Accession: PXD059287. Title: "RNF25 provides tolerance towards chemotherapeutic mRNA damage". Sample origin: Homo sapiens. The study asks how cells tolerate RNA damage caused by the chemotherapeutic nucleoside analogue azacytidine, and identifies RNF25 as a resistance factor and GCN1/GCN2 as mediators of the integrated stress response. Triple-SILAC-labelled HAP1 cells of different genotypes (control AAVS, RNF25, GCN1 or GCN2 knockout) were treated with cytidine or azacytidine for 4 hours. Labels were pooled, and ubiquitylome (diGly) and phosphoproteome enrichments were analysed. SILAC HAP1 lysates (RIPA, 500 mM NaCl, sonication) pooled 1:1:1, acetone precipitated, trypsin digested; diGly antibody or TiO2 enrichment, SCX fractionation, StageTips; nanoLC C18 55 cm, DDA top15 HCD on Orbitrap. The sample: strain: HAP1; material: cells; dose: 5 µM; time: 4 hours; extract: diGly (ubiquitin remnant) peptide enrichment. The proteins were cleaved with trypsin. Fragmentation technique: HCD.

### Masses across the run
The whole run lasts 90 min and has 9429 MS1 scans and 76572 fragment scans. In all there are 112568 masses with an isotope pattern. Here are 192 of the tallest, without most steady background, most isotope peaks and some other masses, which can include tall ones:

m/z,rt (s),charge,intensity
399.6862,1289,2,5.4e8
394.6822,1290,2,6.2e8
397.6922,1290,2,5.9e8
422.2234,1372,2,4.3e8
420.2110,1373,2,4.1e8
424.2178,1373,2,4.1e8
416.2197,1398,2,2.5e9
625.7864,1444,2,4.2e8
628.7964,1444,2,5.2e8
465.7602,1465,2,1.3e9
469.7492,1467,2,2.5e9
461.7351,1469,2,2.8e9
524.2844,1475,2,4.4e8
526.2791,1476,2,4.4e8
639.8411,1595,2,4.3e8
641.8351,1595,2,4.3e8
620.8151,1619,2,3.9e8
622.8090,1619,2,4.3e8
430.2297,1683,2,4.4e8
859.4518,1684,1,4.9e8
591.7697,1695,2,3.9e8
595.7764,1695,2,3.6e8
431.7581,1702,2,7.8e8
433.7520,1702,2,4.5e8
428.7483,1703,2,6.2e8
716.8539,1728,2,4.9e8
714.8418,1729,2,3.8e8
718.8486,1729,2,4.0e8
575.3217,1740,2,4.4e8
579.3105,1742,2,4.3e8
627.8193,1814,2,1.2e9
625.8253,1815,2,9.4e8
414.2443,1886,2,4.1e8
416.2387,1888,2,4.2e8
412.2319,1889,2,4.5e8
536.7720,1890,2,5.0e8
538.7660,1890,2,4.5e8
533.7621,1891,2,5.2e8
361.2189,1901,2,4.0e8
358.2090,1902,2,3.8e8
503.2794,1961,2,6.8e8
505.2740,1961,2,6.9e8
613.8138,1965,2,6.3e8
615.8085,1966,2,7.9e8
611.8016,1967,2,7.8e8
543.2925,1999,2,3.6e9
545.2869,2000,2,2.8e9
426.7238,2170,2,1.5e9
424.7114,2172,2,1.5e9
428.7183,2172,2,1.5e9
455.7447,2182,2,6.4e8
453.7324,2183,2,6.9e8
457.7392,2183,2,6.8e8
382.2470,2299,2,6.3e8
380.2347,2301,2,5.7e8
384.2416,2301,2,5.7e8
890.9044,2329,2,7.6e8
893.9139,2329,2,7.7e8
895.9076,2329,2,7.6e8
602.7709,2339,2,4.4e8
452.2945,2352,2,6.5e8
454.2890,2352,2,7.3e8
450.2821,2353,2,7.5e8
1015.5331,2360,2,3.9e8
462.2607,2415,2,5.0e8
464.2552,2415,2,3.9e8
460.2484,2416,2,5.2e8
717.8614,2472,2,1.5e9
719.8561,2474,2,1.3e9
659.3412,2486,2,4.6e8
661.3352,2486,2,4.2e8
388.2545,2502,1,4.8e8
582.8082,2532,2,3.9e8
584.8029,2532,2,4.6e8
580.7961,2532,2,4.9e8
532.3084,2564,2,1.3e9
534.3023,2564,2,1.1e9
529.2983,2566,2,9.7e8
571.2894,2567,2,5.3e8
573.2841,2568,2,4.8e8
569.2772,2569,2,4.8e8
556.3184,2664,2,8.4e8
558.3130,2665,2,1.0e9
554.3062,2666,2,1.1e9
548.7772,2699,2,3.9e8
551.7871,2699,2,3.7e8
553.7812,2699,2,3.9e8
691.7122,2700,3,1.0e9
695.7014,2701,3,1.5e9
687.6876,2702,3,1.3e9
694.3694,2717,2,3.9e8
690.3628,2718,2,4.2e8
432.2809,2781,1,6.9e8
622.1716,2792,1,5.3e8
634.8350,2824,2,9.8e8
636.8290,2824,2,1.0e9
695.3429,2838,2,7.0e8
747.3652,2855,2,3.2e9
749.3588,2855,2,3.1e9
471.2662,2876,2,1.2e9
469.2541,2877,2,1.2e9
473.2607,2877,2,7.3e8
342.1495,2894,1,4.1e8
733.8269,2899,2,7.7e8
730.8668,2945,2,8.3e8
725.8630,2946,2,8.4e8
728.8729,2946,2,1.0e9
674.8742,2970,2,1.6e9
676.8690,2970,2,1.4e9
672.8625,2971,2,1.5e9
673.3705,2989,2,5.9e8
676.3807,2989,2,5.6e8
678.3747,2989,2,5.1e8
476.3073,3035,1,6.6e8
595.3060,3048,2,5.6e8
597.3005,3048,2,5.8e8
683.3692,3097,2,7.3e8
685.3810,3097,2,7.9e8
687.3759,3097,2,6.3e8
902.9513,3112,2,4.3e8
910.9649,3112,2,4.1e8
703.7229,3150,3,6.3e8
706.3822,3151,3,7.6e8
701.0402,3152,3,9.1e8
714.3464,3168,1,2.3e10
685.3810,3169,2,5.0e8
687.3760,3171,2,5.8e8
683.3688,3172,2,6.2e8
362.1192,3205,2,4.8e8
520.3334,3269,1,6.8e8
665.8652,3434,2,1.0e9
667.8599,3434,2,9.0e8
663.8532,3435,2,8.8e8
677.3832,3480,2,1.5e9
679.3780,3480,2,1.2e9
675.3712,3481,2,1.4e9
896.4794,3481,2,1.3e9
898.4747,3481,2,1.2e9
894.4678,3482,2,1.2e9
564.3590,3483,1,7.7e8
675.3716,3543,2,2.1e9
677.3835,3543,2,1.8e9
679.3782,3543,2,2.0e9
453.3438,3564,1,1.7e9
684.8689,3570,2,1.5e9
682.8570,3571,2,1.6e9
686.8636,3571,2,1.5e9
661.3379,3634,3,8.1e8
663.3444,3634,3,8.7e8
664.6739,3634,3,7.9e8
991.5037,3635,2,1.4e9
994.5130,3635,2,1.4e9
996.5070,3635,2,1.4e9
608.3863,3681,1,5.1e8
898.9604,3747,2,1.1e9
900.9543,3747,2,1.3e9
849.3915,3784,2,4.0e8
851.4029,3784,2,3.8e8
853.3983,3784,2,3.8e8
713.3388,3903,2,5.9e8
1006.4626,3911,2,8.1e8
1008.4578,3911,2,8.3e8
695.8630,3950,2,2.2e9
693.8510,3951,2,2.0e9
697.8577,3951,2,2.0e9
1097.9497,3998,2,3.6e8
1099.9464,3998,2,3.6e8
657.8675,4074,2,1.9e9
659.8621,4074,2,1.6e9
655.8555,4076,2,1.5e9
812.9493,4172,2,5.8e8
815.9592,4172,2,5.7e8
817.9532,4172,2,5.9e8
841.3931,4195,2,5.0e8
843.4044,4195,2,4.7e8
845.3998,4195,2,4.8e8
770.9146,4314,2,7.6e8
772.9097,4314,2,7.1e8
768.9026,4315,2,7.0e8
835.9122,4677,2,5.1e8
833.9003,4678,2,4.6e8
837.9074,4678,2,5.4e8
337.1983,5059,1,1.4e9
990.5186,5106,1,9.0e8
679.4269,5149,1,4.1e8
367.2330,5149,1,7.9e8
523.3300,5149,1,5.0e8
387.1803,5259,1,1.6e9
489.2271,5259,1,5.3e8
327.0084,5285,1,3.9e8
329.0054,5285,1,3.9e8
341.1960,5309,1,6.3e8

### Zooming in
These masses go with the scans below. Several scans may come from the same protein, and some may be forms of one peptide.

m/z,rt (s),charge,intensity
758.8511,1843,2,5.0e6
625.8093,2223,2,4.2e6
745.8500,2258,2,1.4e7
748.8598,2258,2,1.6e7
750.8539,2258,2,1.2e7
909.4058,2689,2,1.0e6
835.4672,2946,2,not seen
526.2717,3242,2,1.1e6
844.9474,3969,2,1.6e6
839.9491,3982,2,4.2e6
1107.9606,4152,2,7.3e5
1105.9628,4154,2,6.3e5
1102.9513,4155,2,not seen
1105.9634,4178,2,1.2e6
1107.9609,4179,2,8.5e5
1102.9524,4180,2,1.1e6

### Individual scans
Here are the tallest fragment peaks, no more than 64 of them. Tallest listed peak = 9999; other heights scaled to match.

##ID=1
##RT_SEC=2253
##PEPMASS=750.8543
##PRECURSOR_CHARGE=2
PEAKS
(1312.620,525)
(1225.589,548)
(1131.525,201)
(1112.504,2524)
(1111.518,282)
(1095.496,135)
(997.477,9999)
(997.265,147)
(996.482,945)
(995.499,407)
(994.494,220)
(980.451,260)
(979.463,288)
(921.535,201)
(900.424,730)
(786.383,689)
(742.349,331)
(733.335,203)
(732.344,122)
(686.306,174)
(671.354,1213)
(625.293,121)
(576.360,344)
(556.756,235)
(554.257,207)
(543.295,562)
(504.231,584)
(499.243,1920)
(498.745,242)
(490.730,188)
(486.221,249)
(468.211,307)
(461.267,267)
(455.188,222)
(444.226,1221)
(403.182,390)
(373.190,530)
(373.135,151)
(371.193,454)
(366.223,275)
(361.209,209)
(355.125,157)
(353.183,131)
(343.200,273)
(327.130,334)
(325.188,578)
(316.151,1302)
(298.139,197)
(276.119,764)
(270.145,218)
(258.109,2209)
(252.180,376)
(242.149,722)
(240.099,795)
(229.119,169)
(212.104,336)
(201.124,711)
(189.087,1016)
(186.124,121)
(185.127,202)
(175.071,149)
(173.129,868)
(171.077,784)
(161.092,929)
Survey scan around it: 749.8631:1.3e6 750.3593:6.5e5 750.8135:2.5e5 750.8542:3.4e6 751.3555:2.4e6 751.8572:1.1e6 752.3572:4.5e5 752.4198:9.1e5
Peak annotations:
- a2, 161.092
- b2-H2O, 171.077
- SL-CO internal, 173.129
- SS internal, 175.071
- y1, 185.127
- b2, 189.087
- SL internal, 201.124
- PN internal, 212.104
- LD internal, 229.119
- y2, 242.149
- b3-H2O, 258.109
- b3, 276.119
- SLD-H2O internal, 298.139
- SLD internal, 316.151
- DPN internal, 327.130
- b4-H2O, 371.193
- y3, 373.190
- SSLD internal, 403.182
- y4, 444.226
- PNDQ internal, 455.188
- b5-H2O, 486.221
- y9-NH3++, 490.730
- y9++, 499.243
- b5, 504.231
- y5, 543.295
- PNDQV internal, 554.257
- y10++, 556.756
- PNDQVA internal, 625.293
- y6, 671.354
- y7, 786.383
- y8, 900.424
- y9-H2O, 979.463
- y9-NH3, 980.451
- y9, 997.477
- y10, 1112.504
- y11, 1225.589
- y12, 1312.620
Best candidate: TSSLDPNDQVAMGR(+10)
How sure: 0.99
Protein: Protein AATF (AATF, Q9NY61)

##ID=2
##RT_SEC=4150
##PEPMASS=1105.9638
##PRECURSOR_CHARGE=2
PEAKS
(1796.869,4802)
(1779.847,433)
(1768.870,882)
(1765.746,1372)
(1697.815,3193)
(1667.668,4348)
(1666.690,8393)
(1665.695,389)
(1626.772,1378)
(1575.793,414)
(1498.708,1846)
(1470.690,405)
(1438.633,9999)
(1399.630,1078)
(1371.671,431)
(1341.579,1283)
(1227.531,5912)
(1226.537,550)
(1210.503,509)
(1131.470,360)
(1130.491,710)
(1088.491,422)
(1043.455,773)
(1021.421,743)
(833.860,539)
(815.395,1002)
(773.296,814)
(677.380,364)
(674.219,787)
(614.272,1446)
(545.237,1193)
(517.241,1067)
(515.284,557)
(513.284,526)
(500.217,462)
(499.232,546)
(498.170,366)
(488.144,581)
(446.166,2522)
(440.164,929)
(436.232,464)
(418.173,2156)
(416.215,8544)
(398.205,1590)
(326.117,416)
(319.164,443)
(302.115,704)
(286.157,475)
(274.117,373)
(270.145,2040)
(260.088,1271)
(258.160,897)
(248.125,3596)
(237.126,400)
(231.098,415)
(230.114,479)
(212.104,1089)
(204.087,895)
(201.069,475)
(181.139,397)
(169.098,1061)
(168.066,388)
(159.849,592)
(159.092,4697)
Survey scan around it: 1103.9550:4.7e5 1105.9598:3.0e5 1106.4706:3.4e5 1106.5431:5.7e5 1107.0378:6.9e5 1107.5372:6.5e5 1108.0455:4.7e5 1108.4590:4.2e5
Peak annotations:
- immonium W, 159.092
- y1, 181.139
- PN internal, 212.104
- WV-CO internal, 258.160
- b3, 260.088
- DW-CO internal, 274.117
- WV internal, 286.157
- DW internal, 302.115
- C[+125.0477]P internal, 326.117
- a4, 418.173
- C[+125.0477]PN internal, 440.164
- b4, 446.166
- y4, 513.284
- a5, 517.241
- b5, 545.237
- y10++, 614.272
- b6, 773.296
- y7, 815.395
- y13++, 833.860
- y8, 1043.455
- y9, 1130.491
- y10-NH3, 1210.503
- y10, 1227.531
- y11, 1341.579
- y12, 1438.633
- y13, 1666.690
- y14, 1765.746
Best candidate: SGDWVC[+125.0477]PNPSC[+125.0477]GNMNFAR[+6.0201]
How sure: 0.90
Protein: TATA-binding protein-associated factor 2N (TAF15, Q92804)

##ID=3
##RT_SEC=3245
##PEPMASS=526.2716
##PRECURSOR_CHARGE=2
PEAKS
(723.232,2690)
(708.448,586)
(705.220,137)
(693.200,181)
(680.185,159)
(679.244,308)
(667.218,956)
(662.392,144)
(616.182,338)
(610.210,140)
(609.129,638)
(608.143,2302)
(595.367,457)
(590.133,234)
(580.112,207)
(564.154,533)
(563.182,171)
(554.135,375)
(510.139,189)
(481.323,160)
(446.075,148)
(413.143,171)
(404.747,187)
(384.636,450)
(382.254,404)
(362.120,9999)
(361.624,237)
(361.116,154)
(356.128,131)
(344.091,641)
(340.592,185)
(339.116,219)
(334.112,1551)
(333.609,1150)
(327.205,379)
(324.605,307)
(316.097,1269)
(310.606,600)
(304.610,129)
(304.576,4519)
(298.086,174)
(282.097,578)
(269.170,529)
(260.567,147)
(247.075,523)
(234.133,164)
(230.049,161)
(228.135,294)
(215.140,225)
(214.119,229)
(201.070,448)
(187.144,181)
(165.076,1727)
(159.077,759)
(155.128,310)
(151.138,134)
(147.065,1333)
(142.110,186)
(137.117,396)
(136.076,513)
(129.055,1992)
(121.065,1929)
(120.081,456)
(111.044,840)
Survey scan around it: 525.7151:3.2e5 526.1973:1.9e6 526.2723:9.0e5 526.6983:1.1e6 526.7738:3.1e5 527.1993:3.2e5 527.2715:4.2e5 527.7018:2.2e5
Peak annotations:
- y1-H2O, 137.117
- y1, 155.128
- y2, 269.170
- a2, 316.097
- b2, 344.091
- y3, 382.254
- y4, 481.323
- y5, 595.367
- y6, 708.448
Best candidate: DC[+125.0477]LNVLNK[+8.0142]
How sure: 0.90
Protein: Prefoldin subunit 5 (PFDN5, Q99471)

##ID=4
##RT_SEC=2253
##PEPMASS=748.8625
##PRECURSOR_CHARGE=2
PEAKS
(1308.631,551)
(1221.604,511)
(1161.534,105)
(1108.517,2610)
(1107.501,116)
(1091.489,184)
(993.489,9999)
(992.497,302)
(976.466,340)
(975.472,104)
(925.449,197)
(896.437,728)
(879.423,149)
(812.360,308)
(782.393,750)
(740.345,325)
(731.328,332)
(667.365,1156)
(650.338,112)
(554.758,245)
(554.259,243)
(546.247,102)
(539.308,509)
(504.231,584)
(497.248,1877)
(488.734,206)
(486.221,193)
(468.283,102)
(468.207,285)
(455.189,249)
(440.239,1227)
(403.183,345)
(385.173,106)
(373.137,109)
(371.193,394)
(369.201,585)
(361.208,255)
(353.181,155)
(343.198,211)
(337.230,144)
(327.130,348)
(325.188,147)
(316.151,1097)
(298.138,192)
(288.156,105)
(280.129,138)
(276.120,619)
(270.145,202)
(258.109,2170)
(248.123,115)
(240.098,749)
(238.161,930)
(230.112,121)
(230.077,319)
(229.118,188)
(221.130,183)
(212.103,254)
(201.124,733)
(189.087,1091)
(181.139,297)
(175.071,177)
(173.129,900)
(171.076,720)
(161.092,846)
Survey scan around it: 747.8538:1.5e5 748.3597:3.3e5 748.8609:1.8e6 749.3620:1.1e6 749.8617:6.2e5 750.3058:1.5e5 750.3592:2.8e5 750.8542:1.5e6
Relative to scan 1, the neutral mass is about 3.98 Da lighter. Recurring here: that scan's b2, b3 and b5. Shifted by that mass: scan 1's y1 to 181.139, y2 to 238.161, y3 to 369.201, y4 to 440.239, y5 to 539.308.
Peak annotations:
- a2, 161.092
- b2-H2O, 171.076
- SL-CO internal, 173.129
- SS internal, 175.071
- y1, 181.139
- b2, 189.087
- SL internal, 201.124
- PN internal, 212.103
- LD internal, 229.118
- ND internal, 230.077
- y2, 238.161
- a3, 248.123
- b3-H2O, 258.109
- SSL-H2O internal, 270.145
- b3, 276.120
- SSL internal, 288.156
- SLD-H2O internal, 298.138
- SLD internal, 316.151
- DPN internal, 327.130
- y3, 369.201
- b4-H2O, 371.193
- SSLD internal, 403.183
- y4, 440.239
- PNDQ internal, 455.189
- b5-H2O, 486.221
- y9-NH3++, 488.734
- y9++, 497.248
- b5, 504.231
- y5, 539.308
- y10-NH3++, 546.247
- PNDQV internal, 554.259
- y10++, 554.758
- y6-NH3, 650.338
- y6, 667.365
- precursor-NH3++, 740.345
- y7, 782.393
- y8, 896.437
- y9-H2O, 975.472
- y9-NH3, 976.466
- y9, 993.489
- y10-NH3, 1091.489
- y10, 1108.517
- y11, 1221.604
- y12, 1308.631
Best candidate: TSSLDPNDQVAMGR(+6)
How sure: 0.99
Protein: Protein AATF (AATF, Q9NY61)

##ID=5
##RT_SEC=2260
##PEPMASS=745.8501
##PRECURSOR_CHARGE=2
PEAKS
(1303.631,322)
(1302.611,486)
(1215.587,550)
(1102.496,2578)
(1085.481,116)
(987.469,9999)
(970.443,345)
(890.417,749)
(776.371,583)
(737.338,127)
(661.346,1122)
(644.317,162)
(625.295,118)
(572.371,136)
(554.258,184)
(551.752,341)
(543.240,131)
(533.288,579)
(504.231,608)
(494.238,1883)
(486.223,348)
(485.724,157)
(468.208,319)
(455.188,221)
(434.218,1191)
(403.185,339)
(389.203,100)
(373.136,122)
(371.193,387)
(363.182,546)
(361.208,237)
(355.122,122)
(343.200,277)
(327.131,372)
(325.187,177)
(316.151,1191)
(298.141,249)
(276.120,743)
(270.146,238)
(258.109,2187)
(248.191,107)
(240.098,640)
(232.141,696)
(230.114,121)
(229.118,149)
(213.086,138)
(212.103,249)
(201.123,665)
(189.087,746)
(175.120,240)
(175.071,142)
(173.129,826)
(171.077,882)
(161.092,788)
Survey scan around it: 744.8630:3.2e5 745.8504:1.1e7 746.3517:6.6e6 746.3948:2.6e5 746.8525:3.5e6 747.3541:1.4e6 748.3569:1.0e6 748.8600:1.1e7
Compared with scan 4, this peptide measures about 6.02 Da lighter. The peaks in common include that scan's b2, b3 and b5. Moved by the same mass: that scan's y1 to 175.120, y2 to 232.141, y3 to 363.182, y4 to 434.218, y5 to 533.288.
Peak annotations:
- a2, 161.092
- b2-H2O, 171.077
- SL-CO internal, 173.129
- SS internal, 175.071
- y1, 175.120
- b2, 189.087
- SL internal, 201.123
- PN internal, 212.103
- DP internal, 213.086
- LD internal, 229.118
- y2, 232.141
- b3-H2O, 258.109
- b3, 276.120
- SLD-H2O internal, 298.141
- SLD internal, 316.151
- DPN internal, 327.131
- a4, 361.208
- y3, 363.182
- b4-H2O, 371.193
- b4, 389.203
- SSLD internal, 403.185
- y4, 434.218
- PNDQ internal, 455.188
- y9-NH3++, 485.724
- b5-H2O, 486.223
- y9++, 494.238
- b5, 504.231
- y5, 533.288
- y10-NH3++, 543.240
- y10++, 551.752
- PNDQV internal, 554.258
- PNDQVA internal, 625.295
- y6-NH3, 644.317
- y6, 661.346
- precursor-NH3++, 737.338
- y7, 776.371
- y8, 890.417
- y9-NH3, 970.443
- y9, 987.469
- y10, 1102.496
- y11, 1215.587
- y12, 1302.611
Best candidate: TSSLDPNDQVAMGR
How sure: 0.99
Protein: Protein AATF (AATF, Q9NY61)

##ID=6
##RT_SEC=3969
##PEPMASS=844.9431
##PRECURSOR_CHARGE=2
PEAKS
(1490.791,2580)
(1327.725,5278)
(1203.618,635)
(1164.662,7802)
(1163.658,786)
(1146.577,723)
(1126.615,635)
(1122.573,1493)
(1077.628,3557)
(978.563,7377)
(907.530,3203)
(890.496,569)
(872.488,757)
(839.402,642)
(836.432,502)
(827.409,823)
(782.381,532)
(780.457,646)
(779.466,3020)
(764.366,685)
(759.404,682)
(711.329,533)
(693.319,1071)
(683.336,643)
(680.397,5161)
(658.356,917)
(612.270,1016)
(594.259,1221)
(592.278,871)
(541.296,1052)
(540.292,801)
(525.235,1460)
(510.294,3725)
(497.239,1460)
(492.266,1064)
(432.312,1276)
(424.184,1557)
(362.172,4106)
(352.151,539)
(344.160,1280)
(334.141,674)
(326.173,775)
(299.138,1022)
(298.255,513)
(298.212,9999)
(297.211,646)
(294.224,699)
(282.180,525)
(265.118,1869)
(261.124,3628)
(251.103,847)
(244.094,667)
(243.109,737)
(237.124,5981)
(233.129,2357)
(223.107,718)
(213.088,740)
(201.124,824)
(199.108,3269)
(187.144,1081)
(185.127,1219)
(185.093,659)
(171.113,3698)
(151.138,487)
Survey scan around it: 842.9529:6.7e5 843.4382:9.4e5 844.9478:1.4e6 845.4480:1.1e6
Peak annotations:
- a2, 171.113
- PD-CO internal, 185.093
- y1, 185.127
- b2, 199.108
- PD internal, 213.088
- YS-CO internal, 223.107
- PY-CO internal, 233.129
- YS internal, 251.103
- PY internal, 261.124
- y2, 298.212
- IPD internal, 326.173
- b3-H2O, 344.160
- b3, 362.172
- PYY internal, 424.184
- a4, 497.239
- y4, 510.294
- b4, 525.235
- b5-H2O, 594.259
- b5, 612.270
- y6, 680.397
- a6, 683.336
- b6-H2O, 693.319
- b6, 711.329
- b7-H2O, 764.366
- y7, 779.466
- b7, 782.381
- precursor-NH3++, 836.432
- y8-NH3, 890.496
- y8, 907.530
- y9, 978.563
- y10, 1077.628
- y11, 1164.662
- y12, 1327.725
- y13, 1490.791
Best candidate: TPYYSVAQVGIPDLR(+10)
How sure: 0.90
Protein: Vacuolar fusion protein MON1 homolog A (MON1A, Q86VX9)

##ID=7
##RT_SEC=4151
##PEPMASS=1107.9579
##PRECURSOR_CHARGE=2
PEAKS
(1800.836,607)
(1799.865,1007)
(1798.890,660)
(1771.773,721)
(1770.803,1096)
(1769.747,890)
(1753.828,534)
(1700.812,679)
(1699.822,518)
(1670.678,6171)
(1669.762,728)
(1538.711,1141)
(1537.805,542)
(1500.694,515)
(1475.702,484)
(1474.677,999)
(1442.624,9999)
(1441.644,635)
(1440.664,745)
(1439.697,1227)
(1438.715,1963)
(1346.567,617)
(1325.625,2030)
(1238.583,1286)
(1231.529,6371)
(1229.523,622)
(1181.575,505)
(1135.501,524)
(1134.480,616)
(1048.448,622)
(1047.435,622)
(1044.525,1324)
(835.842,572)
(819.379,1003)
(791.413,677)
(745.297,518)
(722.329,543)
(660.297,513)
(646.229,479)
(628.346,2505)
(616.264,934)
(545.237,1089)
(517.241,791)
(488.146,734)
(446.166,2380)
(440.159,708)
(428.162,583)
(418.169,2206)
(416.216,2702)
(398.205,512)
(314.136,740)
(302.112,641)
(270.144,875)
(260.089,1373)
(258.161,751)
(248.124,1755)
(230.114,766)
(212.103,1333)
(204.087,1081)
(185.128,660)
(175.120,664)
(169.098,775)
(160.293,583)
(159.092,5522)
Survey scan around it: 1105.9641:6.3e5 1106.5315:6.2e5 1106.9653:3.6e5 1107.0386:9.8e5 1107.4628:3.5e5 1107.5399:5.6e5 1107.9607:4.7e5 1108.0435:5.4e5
Against scan 2, the neutral mass is about 3.99 Da heavier. The peaks in common include scan 2's b3, b4 and b5. Moved by the same mass: that scan's y1 to 185.128, y7 to 819.379, y8 to 1047.435, y9 to 1134.480, y10 to 1231.529.
Peak annotations:
- immonium W, 159.092
- y1, 185.128
- PN internal, 212.103
- b3, 260.089
- DW internal, 302.112
- b4-H2O, 428.162
- C[+125.0477]PN internal, 440.159
- b4, 446.166
- a5, 517.241
- b5, 545.237
- y10++, 616.264
- y7, 819.379
- y13++, 835.842
- y8, 1047.435
- y9, 1134.480
- y10, 1231.529
- y12, 1442.624
- y13, 1670.678
- y14, 1769.747
Best candidate: SGDWVC[+125.0477]PNPSC[+125.0477]GNMNFAR[+10.0083]
How sure: 0.90
Protein: TATA-binding protein-associated factor 2N (TAF15, Q92804)

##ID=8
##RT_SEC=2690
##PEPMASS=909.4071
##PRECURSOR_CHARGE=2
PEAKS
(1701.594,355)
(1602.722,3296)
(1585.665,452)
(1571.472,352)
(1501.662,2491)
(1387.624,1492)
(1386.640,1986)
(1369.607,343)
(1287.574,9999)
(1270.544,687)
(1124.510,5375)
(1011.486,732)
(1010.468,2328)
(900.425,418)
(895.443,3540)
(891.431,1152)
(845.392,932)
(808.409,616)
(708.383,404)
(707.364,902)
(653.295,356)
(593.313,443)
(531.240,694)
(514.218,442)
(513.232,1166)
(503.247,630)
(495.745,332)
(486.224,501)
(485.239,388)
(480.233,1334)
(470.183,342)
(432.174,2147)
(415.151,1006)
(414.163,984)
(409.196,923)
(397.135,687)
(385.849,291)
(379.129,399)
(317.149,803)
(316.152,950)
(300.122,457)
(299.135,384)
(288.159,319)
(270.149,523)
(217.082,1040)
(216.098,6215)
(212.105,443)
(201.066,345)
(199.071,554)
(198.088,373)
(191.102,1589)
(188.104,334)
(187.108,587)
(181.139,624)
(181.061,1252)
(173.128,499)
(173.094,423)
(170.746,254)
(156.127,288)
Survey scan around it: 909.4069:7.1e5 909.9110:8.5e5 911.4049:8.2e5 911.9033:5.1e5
Peak annotations:
- y1, 181.139
- a2, 188.104
- b2-H2O, 198.088
- b2-NH3, 199.071
- b2, 216.098
- TD internal, 217.082
- b3-H2O, 299.135
- b3-NH3, 300.122
- TDV internal, 316.152
- b3, 317.149
- y2, 409.196
- b4-H2O, 414.163
- b4-NH3, 415.151
- b4, 432.174
- y3, 480.233
- a5, 503.247
- b5-H2O, 513.232
- b5-NH3, 514.218
- b5, 531.240
- y4, 593.313
- y5, 707.364
- y6, 808.409
- y7, 895.443
- y8, 1010.468
- y9, 1124.510
- y10-NH3, 1270.544
- y10, 1287.574
- y11-NH3, 1369.607
- y11, 1386.640
- y12, 1501.662
- y13, 1602.722
Best candidate: SQTDVYNDSTNLAC[+125.0477]R[+6.0201]
How sure: 0.90
Protein: Spastin (SPAST, Q9UBP0)

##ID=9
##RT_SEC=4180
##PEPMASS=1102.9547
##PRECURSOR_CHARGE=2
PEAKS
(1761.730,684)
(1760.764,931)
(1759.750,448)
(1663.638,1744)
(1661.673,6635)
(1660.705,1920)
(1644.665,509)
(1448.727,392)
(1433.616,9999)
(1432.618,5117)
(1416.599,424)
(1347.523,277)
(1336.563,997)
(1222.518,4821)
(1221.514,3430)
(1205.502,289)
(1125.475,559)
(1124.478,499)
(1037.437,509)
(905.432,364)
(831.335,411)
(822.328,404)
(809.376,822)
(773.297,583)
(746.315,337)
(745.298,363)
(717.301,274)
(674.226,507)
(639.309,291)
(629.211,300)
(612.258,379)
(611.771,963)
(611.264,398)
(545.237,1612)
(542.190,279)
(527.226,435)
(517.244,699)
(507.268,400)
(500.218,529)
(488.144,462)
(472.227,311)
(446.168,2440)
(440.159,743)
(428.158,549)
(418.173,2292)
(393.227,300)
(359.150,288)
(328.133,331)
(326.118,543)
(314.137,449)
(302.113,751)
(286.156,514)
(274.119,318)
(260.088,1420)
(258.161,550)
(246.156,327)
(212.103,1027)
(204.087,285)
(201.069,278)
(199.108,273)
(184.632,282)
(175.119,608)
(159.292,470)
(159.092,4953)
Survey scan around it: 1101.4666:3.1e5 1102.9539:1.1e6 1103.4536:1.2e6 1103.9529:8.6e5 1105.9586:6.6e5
Relative to scan 2, the neutral mass is about 6.02 Da lighter. Shared peaks include scan 2's b3, b4, b5 and b6. Moved by the same mass: that scan's y1 to 175.119, y4 to 507.268, y7 to 809.376, y8 to 1037.437, y9 to 1124.478.
Peak annotations:
- immonium W, 159.092
- y1, 175.119
- y2, 246.156
- b3, 260.088
- y3, 393.227
- a4, 418.173
- b4-H2O, 428.158
- C[+125.0477]PN internal, 440.159
- b4, 446.168
- y4, 507.268
- a5, 517.244
- b5-H2O, 527.226
- b5, 545.237
- y10++, 611.264
- a6, 745.298
- b6, 773.297
- y7, 809.376
- y13-NH3++, 822.328
- y8, 1037.437
- y9, 1124.478
- y9 13C, 1125.475
- y10, 1221.514
- y10 13C, 1222.518
- y12, 1432.618
- y14, 1759.750
- y14 13C, 1760.764
Best candidate: SGDWVC[+125.0477]PNPSC[+125.0477]GNMNFAR
How sure: 0.90
Protein: TATA-binding protein-associated factor 2N (TAF15, Q92804)

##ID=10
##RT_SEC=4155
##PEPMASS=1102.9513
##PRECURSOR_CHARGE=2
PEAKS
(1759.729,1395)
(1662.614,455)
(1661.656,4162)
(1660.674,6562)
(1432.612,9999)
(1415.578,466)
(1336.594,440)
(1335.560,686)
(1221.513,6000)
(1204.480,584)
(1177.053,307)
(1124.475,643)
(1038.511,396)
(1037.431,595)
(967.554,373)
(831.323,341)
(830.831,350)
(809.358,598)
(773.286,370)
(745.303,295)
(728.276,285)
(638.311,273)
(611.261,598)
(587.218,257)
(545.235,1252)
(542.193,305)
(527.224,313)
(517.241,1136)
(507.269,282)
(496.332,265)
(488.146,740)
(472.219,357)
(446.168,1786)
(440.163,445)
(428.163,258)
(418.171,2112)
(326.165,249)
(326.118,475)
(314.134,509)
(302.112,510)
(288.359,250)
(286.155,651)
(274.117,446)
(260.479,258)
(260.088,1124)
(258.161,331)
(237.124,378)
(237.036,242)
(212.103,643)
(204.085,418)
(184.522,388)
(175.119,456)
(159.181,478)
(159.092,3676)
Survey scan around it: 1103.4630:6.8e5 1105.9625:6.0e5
Same precursor as scan 9 and at about the same time. Shared peaks include that scan's y1, y4, y8, y9, y10, y10++, y12 and y14.
Peak annotations:
- immonium W, 159.092
- y1, 175.119
- PN internal, 212.103
- WV-CO internal, 258.161
- b3, 260.088
- DW-CO internal, 274.117
- WV internal, 286.155
- DW internal, 302.112
- C[+125.0477]P internal, 326.118
- a4, 418.171
- b4-H2O, 428.163
- C[+125.0477]PN internal, 440.163
- b4, 446.168
- y4, 507.269
- a5, 517.241
- b5-H2O, 527.224
- b5, 545.235
- y10++, 611.261
- y5, 638.311
- a6, 745.303
- b6, 773.286
- y13++, 830.831
- y8, 1037.431
- y9, 1124.475
- y10-NH3, 1204.480
- y10, 1221.513
- y11, 1335.560
- y12-NH3, 1415.578
- y12, 1432.612
- y13, 1660.674
- y14, 1759.729
Best candidate: SGDWVC[+125.0477]PNPSC[+125.0477]GNMNFAR
How sure: 0.90
Protein: TATA-binding protein-associated factor 2N (TAF15, Q92804)

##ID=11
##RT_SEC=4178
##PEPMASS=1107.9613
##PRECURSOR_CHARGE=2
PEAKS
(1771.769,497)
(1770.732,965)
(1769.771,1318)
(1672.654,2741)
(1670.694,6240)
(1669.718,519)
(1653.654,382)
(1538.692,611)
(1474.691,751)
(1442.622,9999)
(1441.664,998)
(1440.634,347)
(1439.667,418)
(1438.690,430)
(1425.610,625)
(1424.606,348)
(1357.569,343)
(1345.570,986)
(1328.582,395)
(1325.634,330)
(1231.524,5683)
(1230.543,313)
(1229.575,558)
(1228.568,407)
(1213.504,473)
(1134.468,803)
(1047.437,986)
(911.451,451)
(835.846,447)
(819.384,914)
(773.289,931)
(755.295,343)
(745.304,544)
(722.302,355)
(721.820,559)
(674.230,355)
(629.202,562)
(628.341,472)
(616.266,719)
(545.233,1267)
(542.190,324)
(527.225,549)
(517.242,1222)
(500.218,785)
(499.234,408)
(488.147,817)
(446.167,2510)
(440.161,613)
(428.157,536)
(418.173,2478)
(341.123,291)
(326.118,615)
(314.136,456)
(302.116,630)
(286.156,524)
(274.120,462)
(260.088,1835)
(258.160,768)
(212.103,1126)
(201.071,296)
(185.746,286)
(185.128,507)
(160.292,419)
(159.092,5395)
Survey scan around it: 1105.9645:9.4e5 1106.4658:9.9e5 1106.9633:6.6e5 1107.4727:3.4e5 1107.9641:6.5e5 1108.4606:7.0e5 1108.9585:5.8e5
Same precursor as scan 7 and at about the same time. Recurring here: that scan's y8, y9, y10, y10++, y12, y13, y13++ and y14.
Peak annotations:
- immonium W, 159.092
- y1, 185.128
- PN internal, 212.103
- WV-CO internal, 258.160
- b3, 260.088
- DW-CO internal, 274.120
- WV internal, 286.156
- DW internal, 302.116
- C[+125.0477]P internal, 326.118
- a4, 418.173
- b4-H2O, 428.157
- C[+125.0477]PN internal, 440.161
- b4, 446.167
- a5, 517.242
- b5-H2O, 527.225
- b5, 545.233
- y10++, 616.266
- y12++, 721.820
- a6, 745.304
- b6-H2O, 755.295
- b6, 773.289
- y7, 819.384
- y13++, 835.846
- y8, 1047.437
- y9, 1134.468
- y10-H2O, 1213.504
- y10, 1231.524
- y11, 1345.570
- y12-H2O, 1424.606
- y12-NH3, 1425.610
- y12, 1442.622
- y13-NH3, 1653.654
- y13, 1670.694
- y14, 1769.771
Best candidate: SGDWVC[+125.0477]PNPSC[+125.0477]GNMNFAR[+10.0083]
How sure: 0.90
Protein: TATA-binding protein-associated factor 2N (TAF15, Q92804)

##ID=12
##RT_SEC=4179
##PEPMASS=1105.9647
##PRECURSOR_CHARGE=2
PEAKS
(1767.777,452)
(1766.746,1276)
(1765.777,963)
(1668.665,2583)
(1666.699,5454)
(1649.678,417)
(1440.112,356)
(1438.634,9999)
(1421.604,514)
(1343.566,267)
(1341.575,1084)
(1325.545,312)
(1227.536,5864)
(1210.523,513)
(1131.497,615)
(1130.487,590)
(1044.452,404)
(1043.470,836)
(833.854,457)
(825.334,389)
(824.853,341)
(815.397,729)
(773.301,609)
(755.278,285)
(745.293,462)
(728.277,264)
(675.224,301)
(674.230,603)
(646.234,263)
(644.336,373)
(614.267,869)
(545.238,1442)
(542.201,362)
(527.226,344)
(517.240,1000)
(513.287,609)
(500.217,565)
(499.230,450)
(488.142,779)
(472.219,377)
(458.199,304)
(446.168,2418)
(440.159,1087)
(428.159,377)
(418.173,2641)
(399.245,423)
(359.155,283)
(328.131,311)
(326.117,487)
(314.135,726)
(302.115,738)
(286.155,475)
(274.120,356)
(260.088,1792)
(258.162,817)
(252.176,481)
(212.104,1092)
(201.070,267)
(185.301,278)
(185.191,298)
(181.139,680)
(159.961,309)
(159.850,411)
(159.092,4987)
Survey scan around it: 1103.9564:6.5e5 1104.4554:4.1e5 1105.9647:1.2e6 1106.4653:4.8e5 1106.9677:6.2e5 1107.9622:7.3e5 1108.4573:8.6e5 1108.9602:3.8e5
Same precursor as scan 2 and at about the same time. Recurring here: scan 2's y9, y10, y10++, y11, y12, y13, y13++ and y14.
Peak annotations:
- immonium W, 159.092
- y1, 181.139
- PN internal, 212.104
- y2, 252.176
- WV-CO internal, 258.162
- b3, 260.088
- DW-CO internal, 274.120
- WV internal, 286.155
- DW internal, 302.115
- C[+125.0477]P internal, 326.117
- VC[+125.0477] internal, 328.131
- y3, 399.245
- a4, 418.173
- b4-H2O, 428.159
- C[+125.0477]PN internal, 440.159
- b4, 446.168
- y4, 513.287
- a5, 517.240
- b5-H2O, 527.226
- b5, 545.238
- y10++, 614.267
- y5, 644.336
- b6-H2O, 755.278
- b6, 773.301
- y7, 815.397
- y13-H2O++, 824.853
- y13-NH3++, 825.334
- y13++, 833.854
- y8, 1043.470
- y9, 1130.487
- y9 13C, 1131.497
- y10-NH3, 1210.523
- y10, 1227.536
- y11, 1341.575
- y12-NH3, 1421.604
- y12, 1438.634
- y13-NH3, 1649.678
- y13, 1666.699
- y14, 1765.777
Best candidate: SGDWVC[+125.0477]PNPSC[+125.0477]GNMNFAR[+6.0201]
How sure: 0.90
Protein: TATA-binding protein-associated factor 2N (TAF15, Q92804)

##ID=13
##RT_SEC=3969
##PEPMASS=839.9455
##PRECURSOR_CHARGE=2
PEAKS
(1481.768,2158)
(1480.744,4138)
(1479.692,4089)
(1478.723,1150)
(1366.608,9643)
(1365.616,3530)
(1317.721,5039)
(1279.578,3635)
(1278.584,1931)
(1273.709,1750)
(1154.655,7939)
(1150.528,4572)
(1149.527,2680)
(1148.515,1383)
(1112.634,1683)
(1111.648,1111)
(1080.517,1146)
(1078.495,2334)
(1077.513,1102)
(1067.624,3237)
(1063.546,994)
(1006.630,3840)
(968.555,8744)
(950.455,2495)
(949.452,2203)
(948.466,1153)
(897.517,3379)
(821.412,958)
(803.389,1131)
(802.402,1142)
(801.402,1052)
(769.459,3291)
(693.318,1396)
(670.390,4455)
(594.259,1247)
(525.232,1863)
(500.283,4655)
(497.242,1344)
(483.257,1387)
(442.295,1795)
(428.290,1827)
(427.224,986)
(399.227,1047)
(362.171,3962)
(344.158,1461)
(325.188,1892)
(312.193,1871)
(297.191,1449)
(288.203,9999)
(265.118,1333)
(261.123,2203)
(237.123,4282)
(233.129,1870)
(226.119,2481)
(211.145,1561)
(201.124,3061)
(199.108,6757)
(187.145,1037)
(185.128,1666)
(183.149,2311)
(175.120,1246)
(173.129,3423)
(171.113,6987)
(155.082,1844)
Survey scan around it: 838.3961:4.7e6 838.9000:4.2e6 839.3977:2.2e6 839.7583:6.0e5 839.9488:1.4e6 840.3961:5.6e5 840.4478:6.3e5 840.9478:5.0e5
Against scan 6, the neutral mass is about 10.00 Da lighter. Recurring here: that scan's b2, b3 and b4. Moved by the same mass: scan 6's y6 to 670.390, y7 to 769.459, y8 to 897.517, y9 to 968.555, y10 to 1067.624.
Peak annotations:
- a2, 171.113
- y1, 175.120
- IP-CO internal, 183.149
- b2, 199.108
- IP internal, 211.145
- PY-CO internal, 233.129
- PY internal, 261.123
- y2, 288.203
- b3-H2O, 344.158
- b3, 362.171
- y4-NH3, 483.257
- a4, 497.242
- y4, 500.283
- b4, 525.232
- b5-H2O, 594.259
- y6, 670.390
- y7, 769.459
- y8, 897.517
- y9, 968.555
- y10, 1067.624
- y11, 1154.655
- y12, 1317.721
Best candidate: TPYYSVAQVGIPDLR
How sure: 0.99
Protein: Vacuolar fusion protein MON1 homolog A (MON1A, Q86VX9)

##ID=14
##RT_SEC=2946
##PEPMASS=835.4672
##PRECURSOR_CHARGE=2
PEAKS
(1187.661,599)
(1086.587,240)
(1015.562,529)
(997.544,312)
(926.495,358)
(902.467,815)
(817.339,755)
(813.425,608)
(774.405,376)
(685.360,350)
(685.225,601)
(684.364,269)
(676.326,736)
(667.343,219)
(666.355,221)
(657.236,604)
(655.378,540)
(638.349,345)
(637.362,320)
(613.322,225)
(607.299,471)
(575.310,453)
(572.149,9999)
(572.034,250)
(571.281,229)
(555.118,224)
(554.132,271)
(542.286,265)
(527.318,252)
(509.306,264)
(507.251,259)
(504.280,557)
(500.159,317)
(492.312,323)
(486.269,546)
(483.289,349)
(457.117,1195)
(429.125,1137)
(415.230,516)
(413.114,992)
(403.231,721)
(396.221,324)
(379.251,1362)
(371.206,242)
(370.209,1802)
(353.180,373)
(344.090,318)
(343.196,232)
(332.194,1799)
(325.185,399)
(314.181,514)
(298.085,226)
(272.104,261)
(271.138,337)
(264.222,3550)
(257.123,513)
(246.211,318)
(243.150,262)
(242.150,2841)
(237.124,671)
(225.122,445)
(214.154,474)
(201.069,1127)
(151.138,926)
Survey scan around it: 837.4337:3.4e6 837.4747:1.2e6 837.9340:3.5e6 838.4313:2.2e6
Peak annotations:
- a2, 214.154
- b2-NH3, 225.122
- b2, 242.150
- AAQ internal, 271.138
- y2-H2O, 314.181
- QLT-H2O internal, 325.185
- y2, 332.194
- QLT internal, 343.196
- b3-NH3, 353.180
- b3, 370.209
- y3, 403.231
- TAK(gg) internal, 415.230
- b4, 483.289
- y4-H2O, 486.269
- y4, 504.280
- y5, 575.310
- b6-H2O, 637.362
- b6-NH3, 638.349
- b6, 655.378
- y6-H2O, 685.360
- y7, 774.405
- y9, 902.467
- y10-H2O, 997.544
- y10, 1015.562
- y11, 1086.587
- y12, 1187.661
Best candidate: IQQLTALGAAQATAK(gg)A
How sure: 0.99
Protein: Prefoldin subunit 5 (PFDN5, Q99471)

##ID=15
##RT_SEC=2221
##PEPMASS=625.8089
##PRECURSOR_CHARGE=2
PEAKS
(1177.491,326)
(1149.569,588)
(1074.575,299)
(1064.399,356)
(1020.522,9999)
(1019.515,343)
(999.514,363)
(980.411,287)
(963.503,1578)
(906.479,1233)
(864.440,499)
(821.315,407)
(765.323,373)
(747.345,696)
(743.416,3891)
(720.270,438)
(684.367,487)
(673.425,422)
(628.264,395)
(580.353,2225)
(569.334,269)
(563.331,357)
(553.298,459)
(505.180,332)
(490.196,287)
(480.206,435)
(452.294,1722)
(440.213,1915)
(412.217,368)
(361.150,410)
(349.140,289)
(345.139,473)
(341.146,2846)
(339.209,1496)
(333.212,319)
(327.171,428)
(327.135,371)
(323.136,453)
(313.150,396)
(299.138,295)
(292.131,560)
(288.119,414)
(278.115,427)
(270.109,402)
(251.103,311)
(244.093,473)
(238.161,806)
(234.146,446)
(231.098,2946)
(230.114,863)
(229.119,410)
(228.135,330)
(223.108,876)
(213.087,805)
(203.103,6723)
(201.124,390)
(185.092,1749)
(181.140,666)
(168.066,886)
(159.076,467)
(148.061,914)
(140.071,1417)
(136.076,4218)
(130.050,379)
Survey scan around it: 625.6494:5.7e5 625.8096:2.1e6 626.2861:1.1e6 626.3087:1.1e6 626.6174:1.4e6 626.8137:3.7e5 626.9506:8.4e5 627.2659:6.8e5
Peak annotations:
- immonium Y, 136.076
- TG internal, 159.076
- y1, 181.140
- a2, 203.103
- b2-H2O, 213.087
- b2, 231.098
- y2, 238.161
- EGG internal, 244.093
- b3-H2O, 270.109
- GGY internal, 278.115
- b3, 288.119
- YQ internal, 292.131
- YY-CO internal, 299.138
- YY internal, 327.135
- y3, 339.209
- b4, 345.139
- y4, 452.294
- b5-H2O, 490.196
- y5, 580.353
- y6, 743.416
- y7, 906.479
- y8, 963.503
- y9, 1020.522
- y10, 1149.569
Best candidate: TEGGYYQITGR(+6)
How sure: 0.99
Protein: Acetyl-coenzyme A synthetase 2-like, mitochondrial (ACSS1, Q9NUB1)

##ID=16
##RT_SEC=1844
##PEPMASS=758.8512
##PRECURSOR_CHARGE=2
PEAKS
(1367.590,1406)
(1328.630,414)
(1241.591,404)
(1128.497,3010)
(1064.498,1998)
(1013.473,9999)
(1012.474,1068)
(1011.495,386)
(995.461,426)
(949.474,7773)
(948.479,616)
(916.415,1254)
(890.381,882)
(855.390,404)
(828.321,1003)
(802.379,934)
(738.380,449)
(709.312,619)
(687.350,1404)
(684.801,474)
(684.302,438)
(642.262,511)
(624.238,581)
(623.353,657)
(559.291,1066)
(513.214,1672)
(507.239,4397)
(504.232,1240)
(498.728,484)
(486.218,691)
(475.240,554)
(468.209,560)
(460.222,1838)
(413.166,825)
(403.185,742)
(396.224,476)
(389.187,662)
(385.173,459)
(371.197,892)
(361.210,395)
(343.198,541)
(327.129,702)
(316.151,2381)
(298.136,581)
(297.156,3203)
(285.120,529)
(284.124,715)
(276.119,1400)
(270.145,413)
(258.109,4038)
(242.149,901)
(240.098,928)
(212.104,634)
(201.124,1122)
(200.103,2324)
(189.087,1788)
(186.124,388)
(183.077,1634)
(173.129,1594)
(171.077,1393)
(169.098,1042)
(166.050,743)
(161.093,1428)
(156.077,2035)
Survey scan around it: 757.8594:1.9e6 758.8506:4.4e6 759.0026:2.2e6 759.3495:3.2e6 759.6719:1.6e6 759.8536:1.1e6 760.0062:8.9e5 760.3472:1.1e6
Against scan 1, the neutral mass is about 15.99 Da heavier. Recurring here: that scan's b2, b3, b5 and y2. Shifted by that mass: that scan's y3 to 389.187, y4 to 460.222, y5 to 559.291, y6 to 687.350, y7 to 802.379.
Peak annotations:
- a2, 161.093
- b2-H2O, 171.077
- SL-CO internal, 173.129
- b2, 189.087
- SL internal, 201.124
- PN internal, 212.104
- y2, 242.149
- b3-H2O, 258.109
- b3, 276.119
- SLD internal, 316.151
- DPN internal, 327.129
- b4-H2O, 371.197
- y3, 389.187
- y4-CH4SO, 396.224
- SSLD internal, 403.185
- y4, 460.222
- y9-CH4SO++, 475.240
- b5-H2O, 486.218
- y9-NH3++, 498.728
- b5, 504.232
- y9++, 507.239
- y5, 559.291
- y6-CH4SO, 623.353
- y6, 687.350
- y7-CH4SO, 738.380
- y7, 802.379
- y8, 916.415
- y9-CH4SO, 949.474
- y9-H2O, 995.461
- y9, 1013.473
- y10-CH4SO, 1064.498
- y11, 1241.591
- y12, 1328.630
Best candidate: TSSLDPNDQVAM(ox)GR(+10)
How sure: 0.99
Protein: Protein AATF (AATF, Q9NY61)

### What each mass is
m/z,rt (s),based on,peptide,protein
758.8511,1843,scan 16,TSSLDPNDQVAM(ox)GR(+10),AATF
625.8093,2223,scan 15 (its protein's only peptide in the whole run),TEGGYYQITGR(+6),ACSS1 (rests on one peptide)
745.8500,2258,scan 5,TSSLDPNDQVAMGR,AATF
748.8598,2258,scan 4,TSSLDPNDQVAMGR(+6),AATF
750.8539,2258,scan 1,TSSLDPNDQVAMGR(+10),AATF
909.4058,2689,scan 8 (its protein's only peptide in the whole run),SQTDVYNDSTNLAC[+125.0477]R[+6.0201],SPAST (rests on one peptide)
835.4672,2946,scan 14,IQQLTALGAAQATAK(gg)A,PFDN5
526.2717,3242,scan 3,DC[+125.0477]LNVLNK[+8.0142],PFDN5
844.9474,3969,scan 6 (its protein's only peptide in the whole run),TPYYSVAQVGIPDLR(+10),MON1A (rests on one peptide)
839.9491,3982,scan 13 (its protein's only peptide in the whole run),TPYYSVAQVGIPDLR,MON1A (rests on one peptide)
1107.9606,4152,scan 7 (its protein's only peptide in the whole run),SGDWVC[+125.0477]PNPSC[+125.0477]GNMNFAR[+10.0083],TAF15 (rests on one peptide)
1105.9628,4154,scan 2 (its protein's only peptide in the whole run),SGDWVC[+125.0477]PNPSC[+125.0477]GNMNFAR[+6.0201],TAF15 (rests on one peptide)
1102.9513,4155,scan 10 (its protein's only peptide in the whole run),SGDWVC[+125.0477]PNPSC[+125.0477]GNMNFAR,TAF15 (rests on one peptide)
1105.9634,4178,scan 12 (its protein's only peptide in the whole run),SGDWVC[+125.0477]PNPSC[+125.0477]GNMNFAR[+6.0201],TAF15 (rests on one peptide)
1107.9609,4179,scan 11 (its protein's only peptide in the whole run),SGDWVC[+125.0477]PNPSC[+125.0477]GNMNFAR[+10.0083],TAF15 (rests on one peptide)
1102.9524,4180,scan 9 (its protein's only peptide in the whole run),SGDWVC[+125.0477]PNPSC[+125.0477]GNMNFAR,TAF15 (rests on one peptide)

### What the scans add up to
- Scans 3 and 14: 2 peptides of Prefoldin subunit 5 (PFDN5, Q99471). These scans cover residues 48-55 and 139-154 of its 154 residues.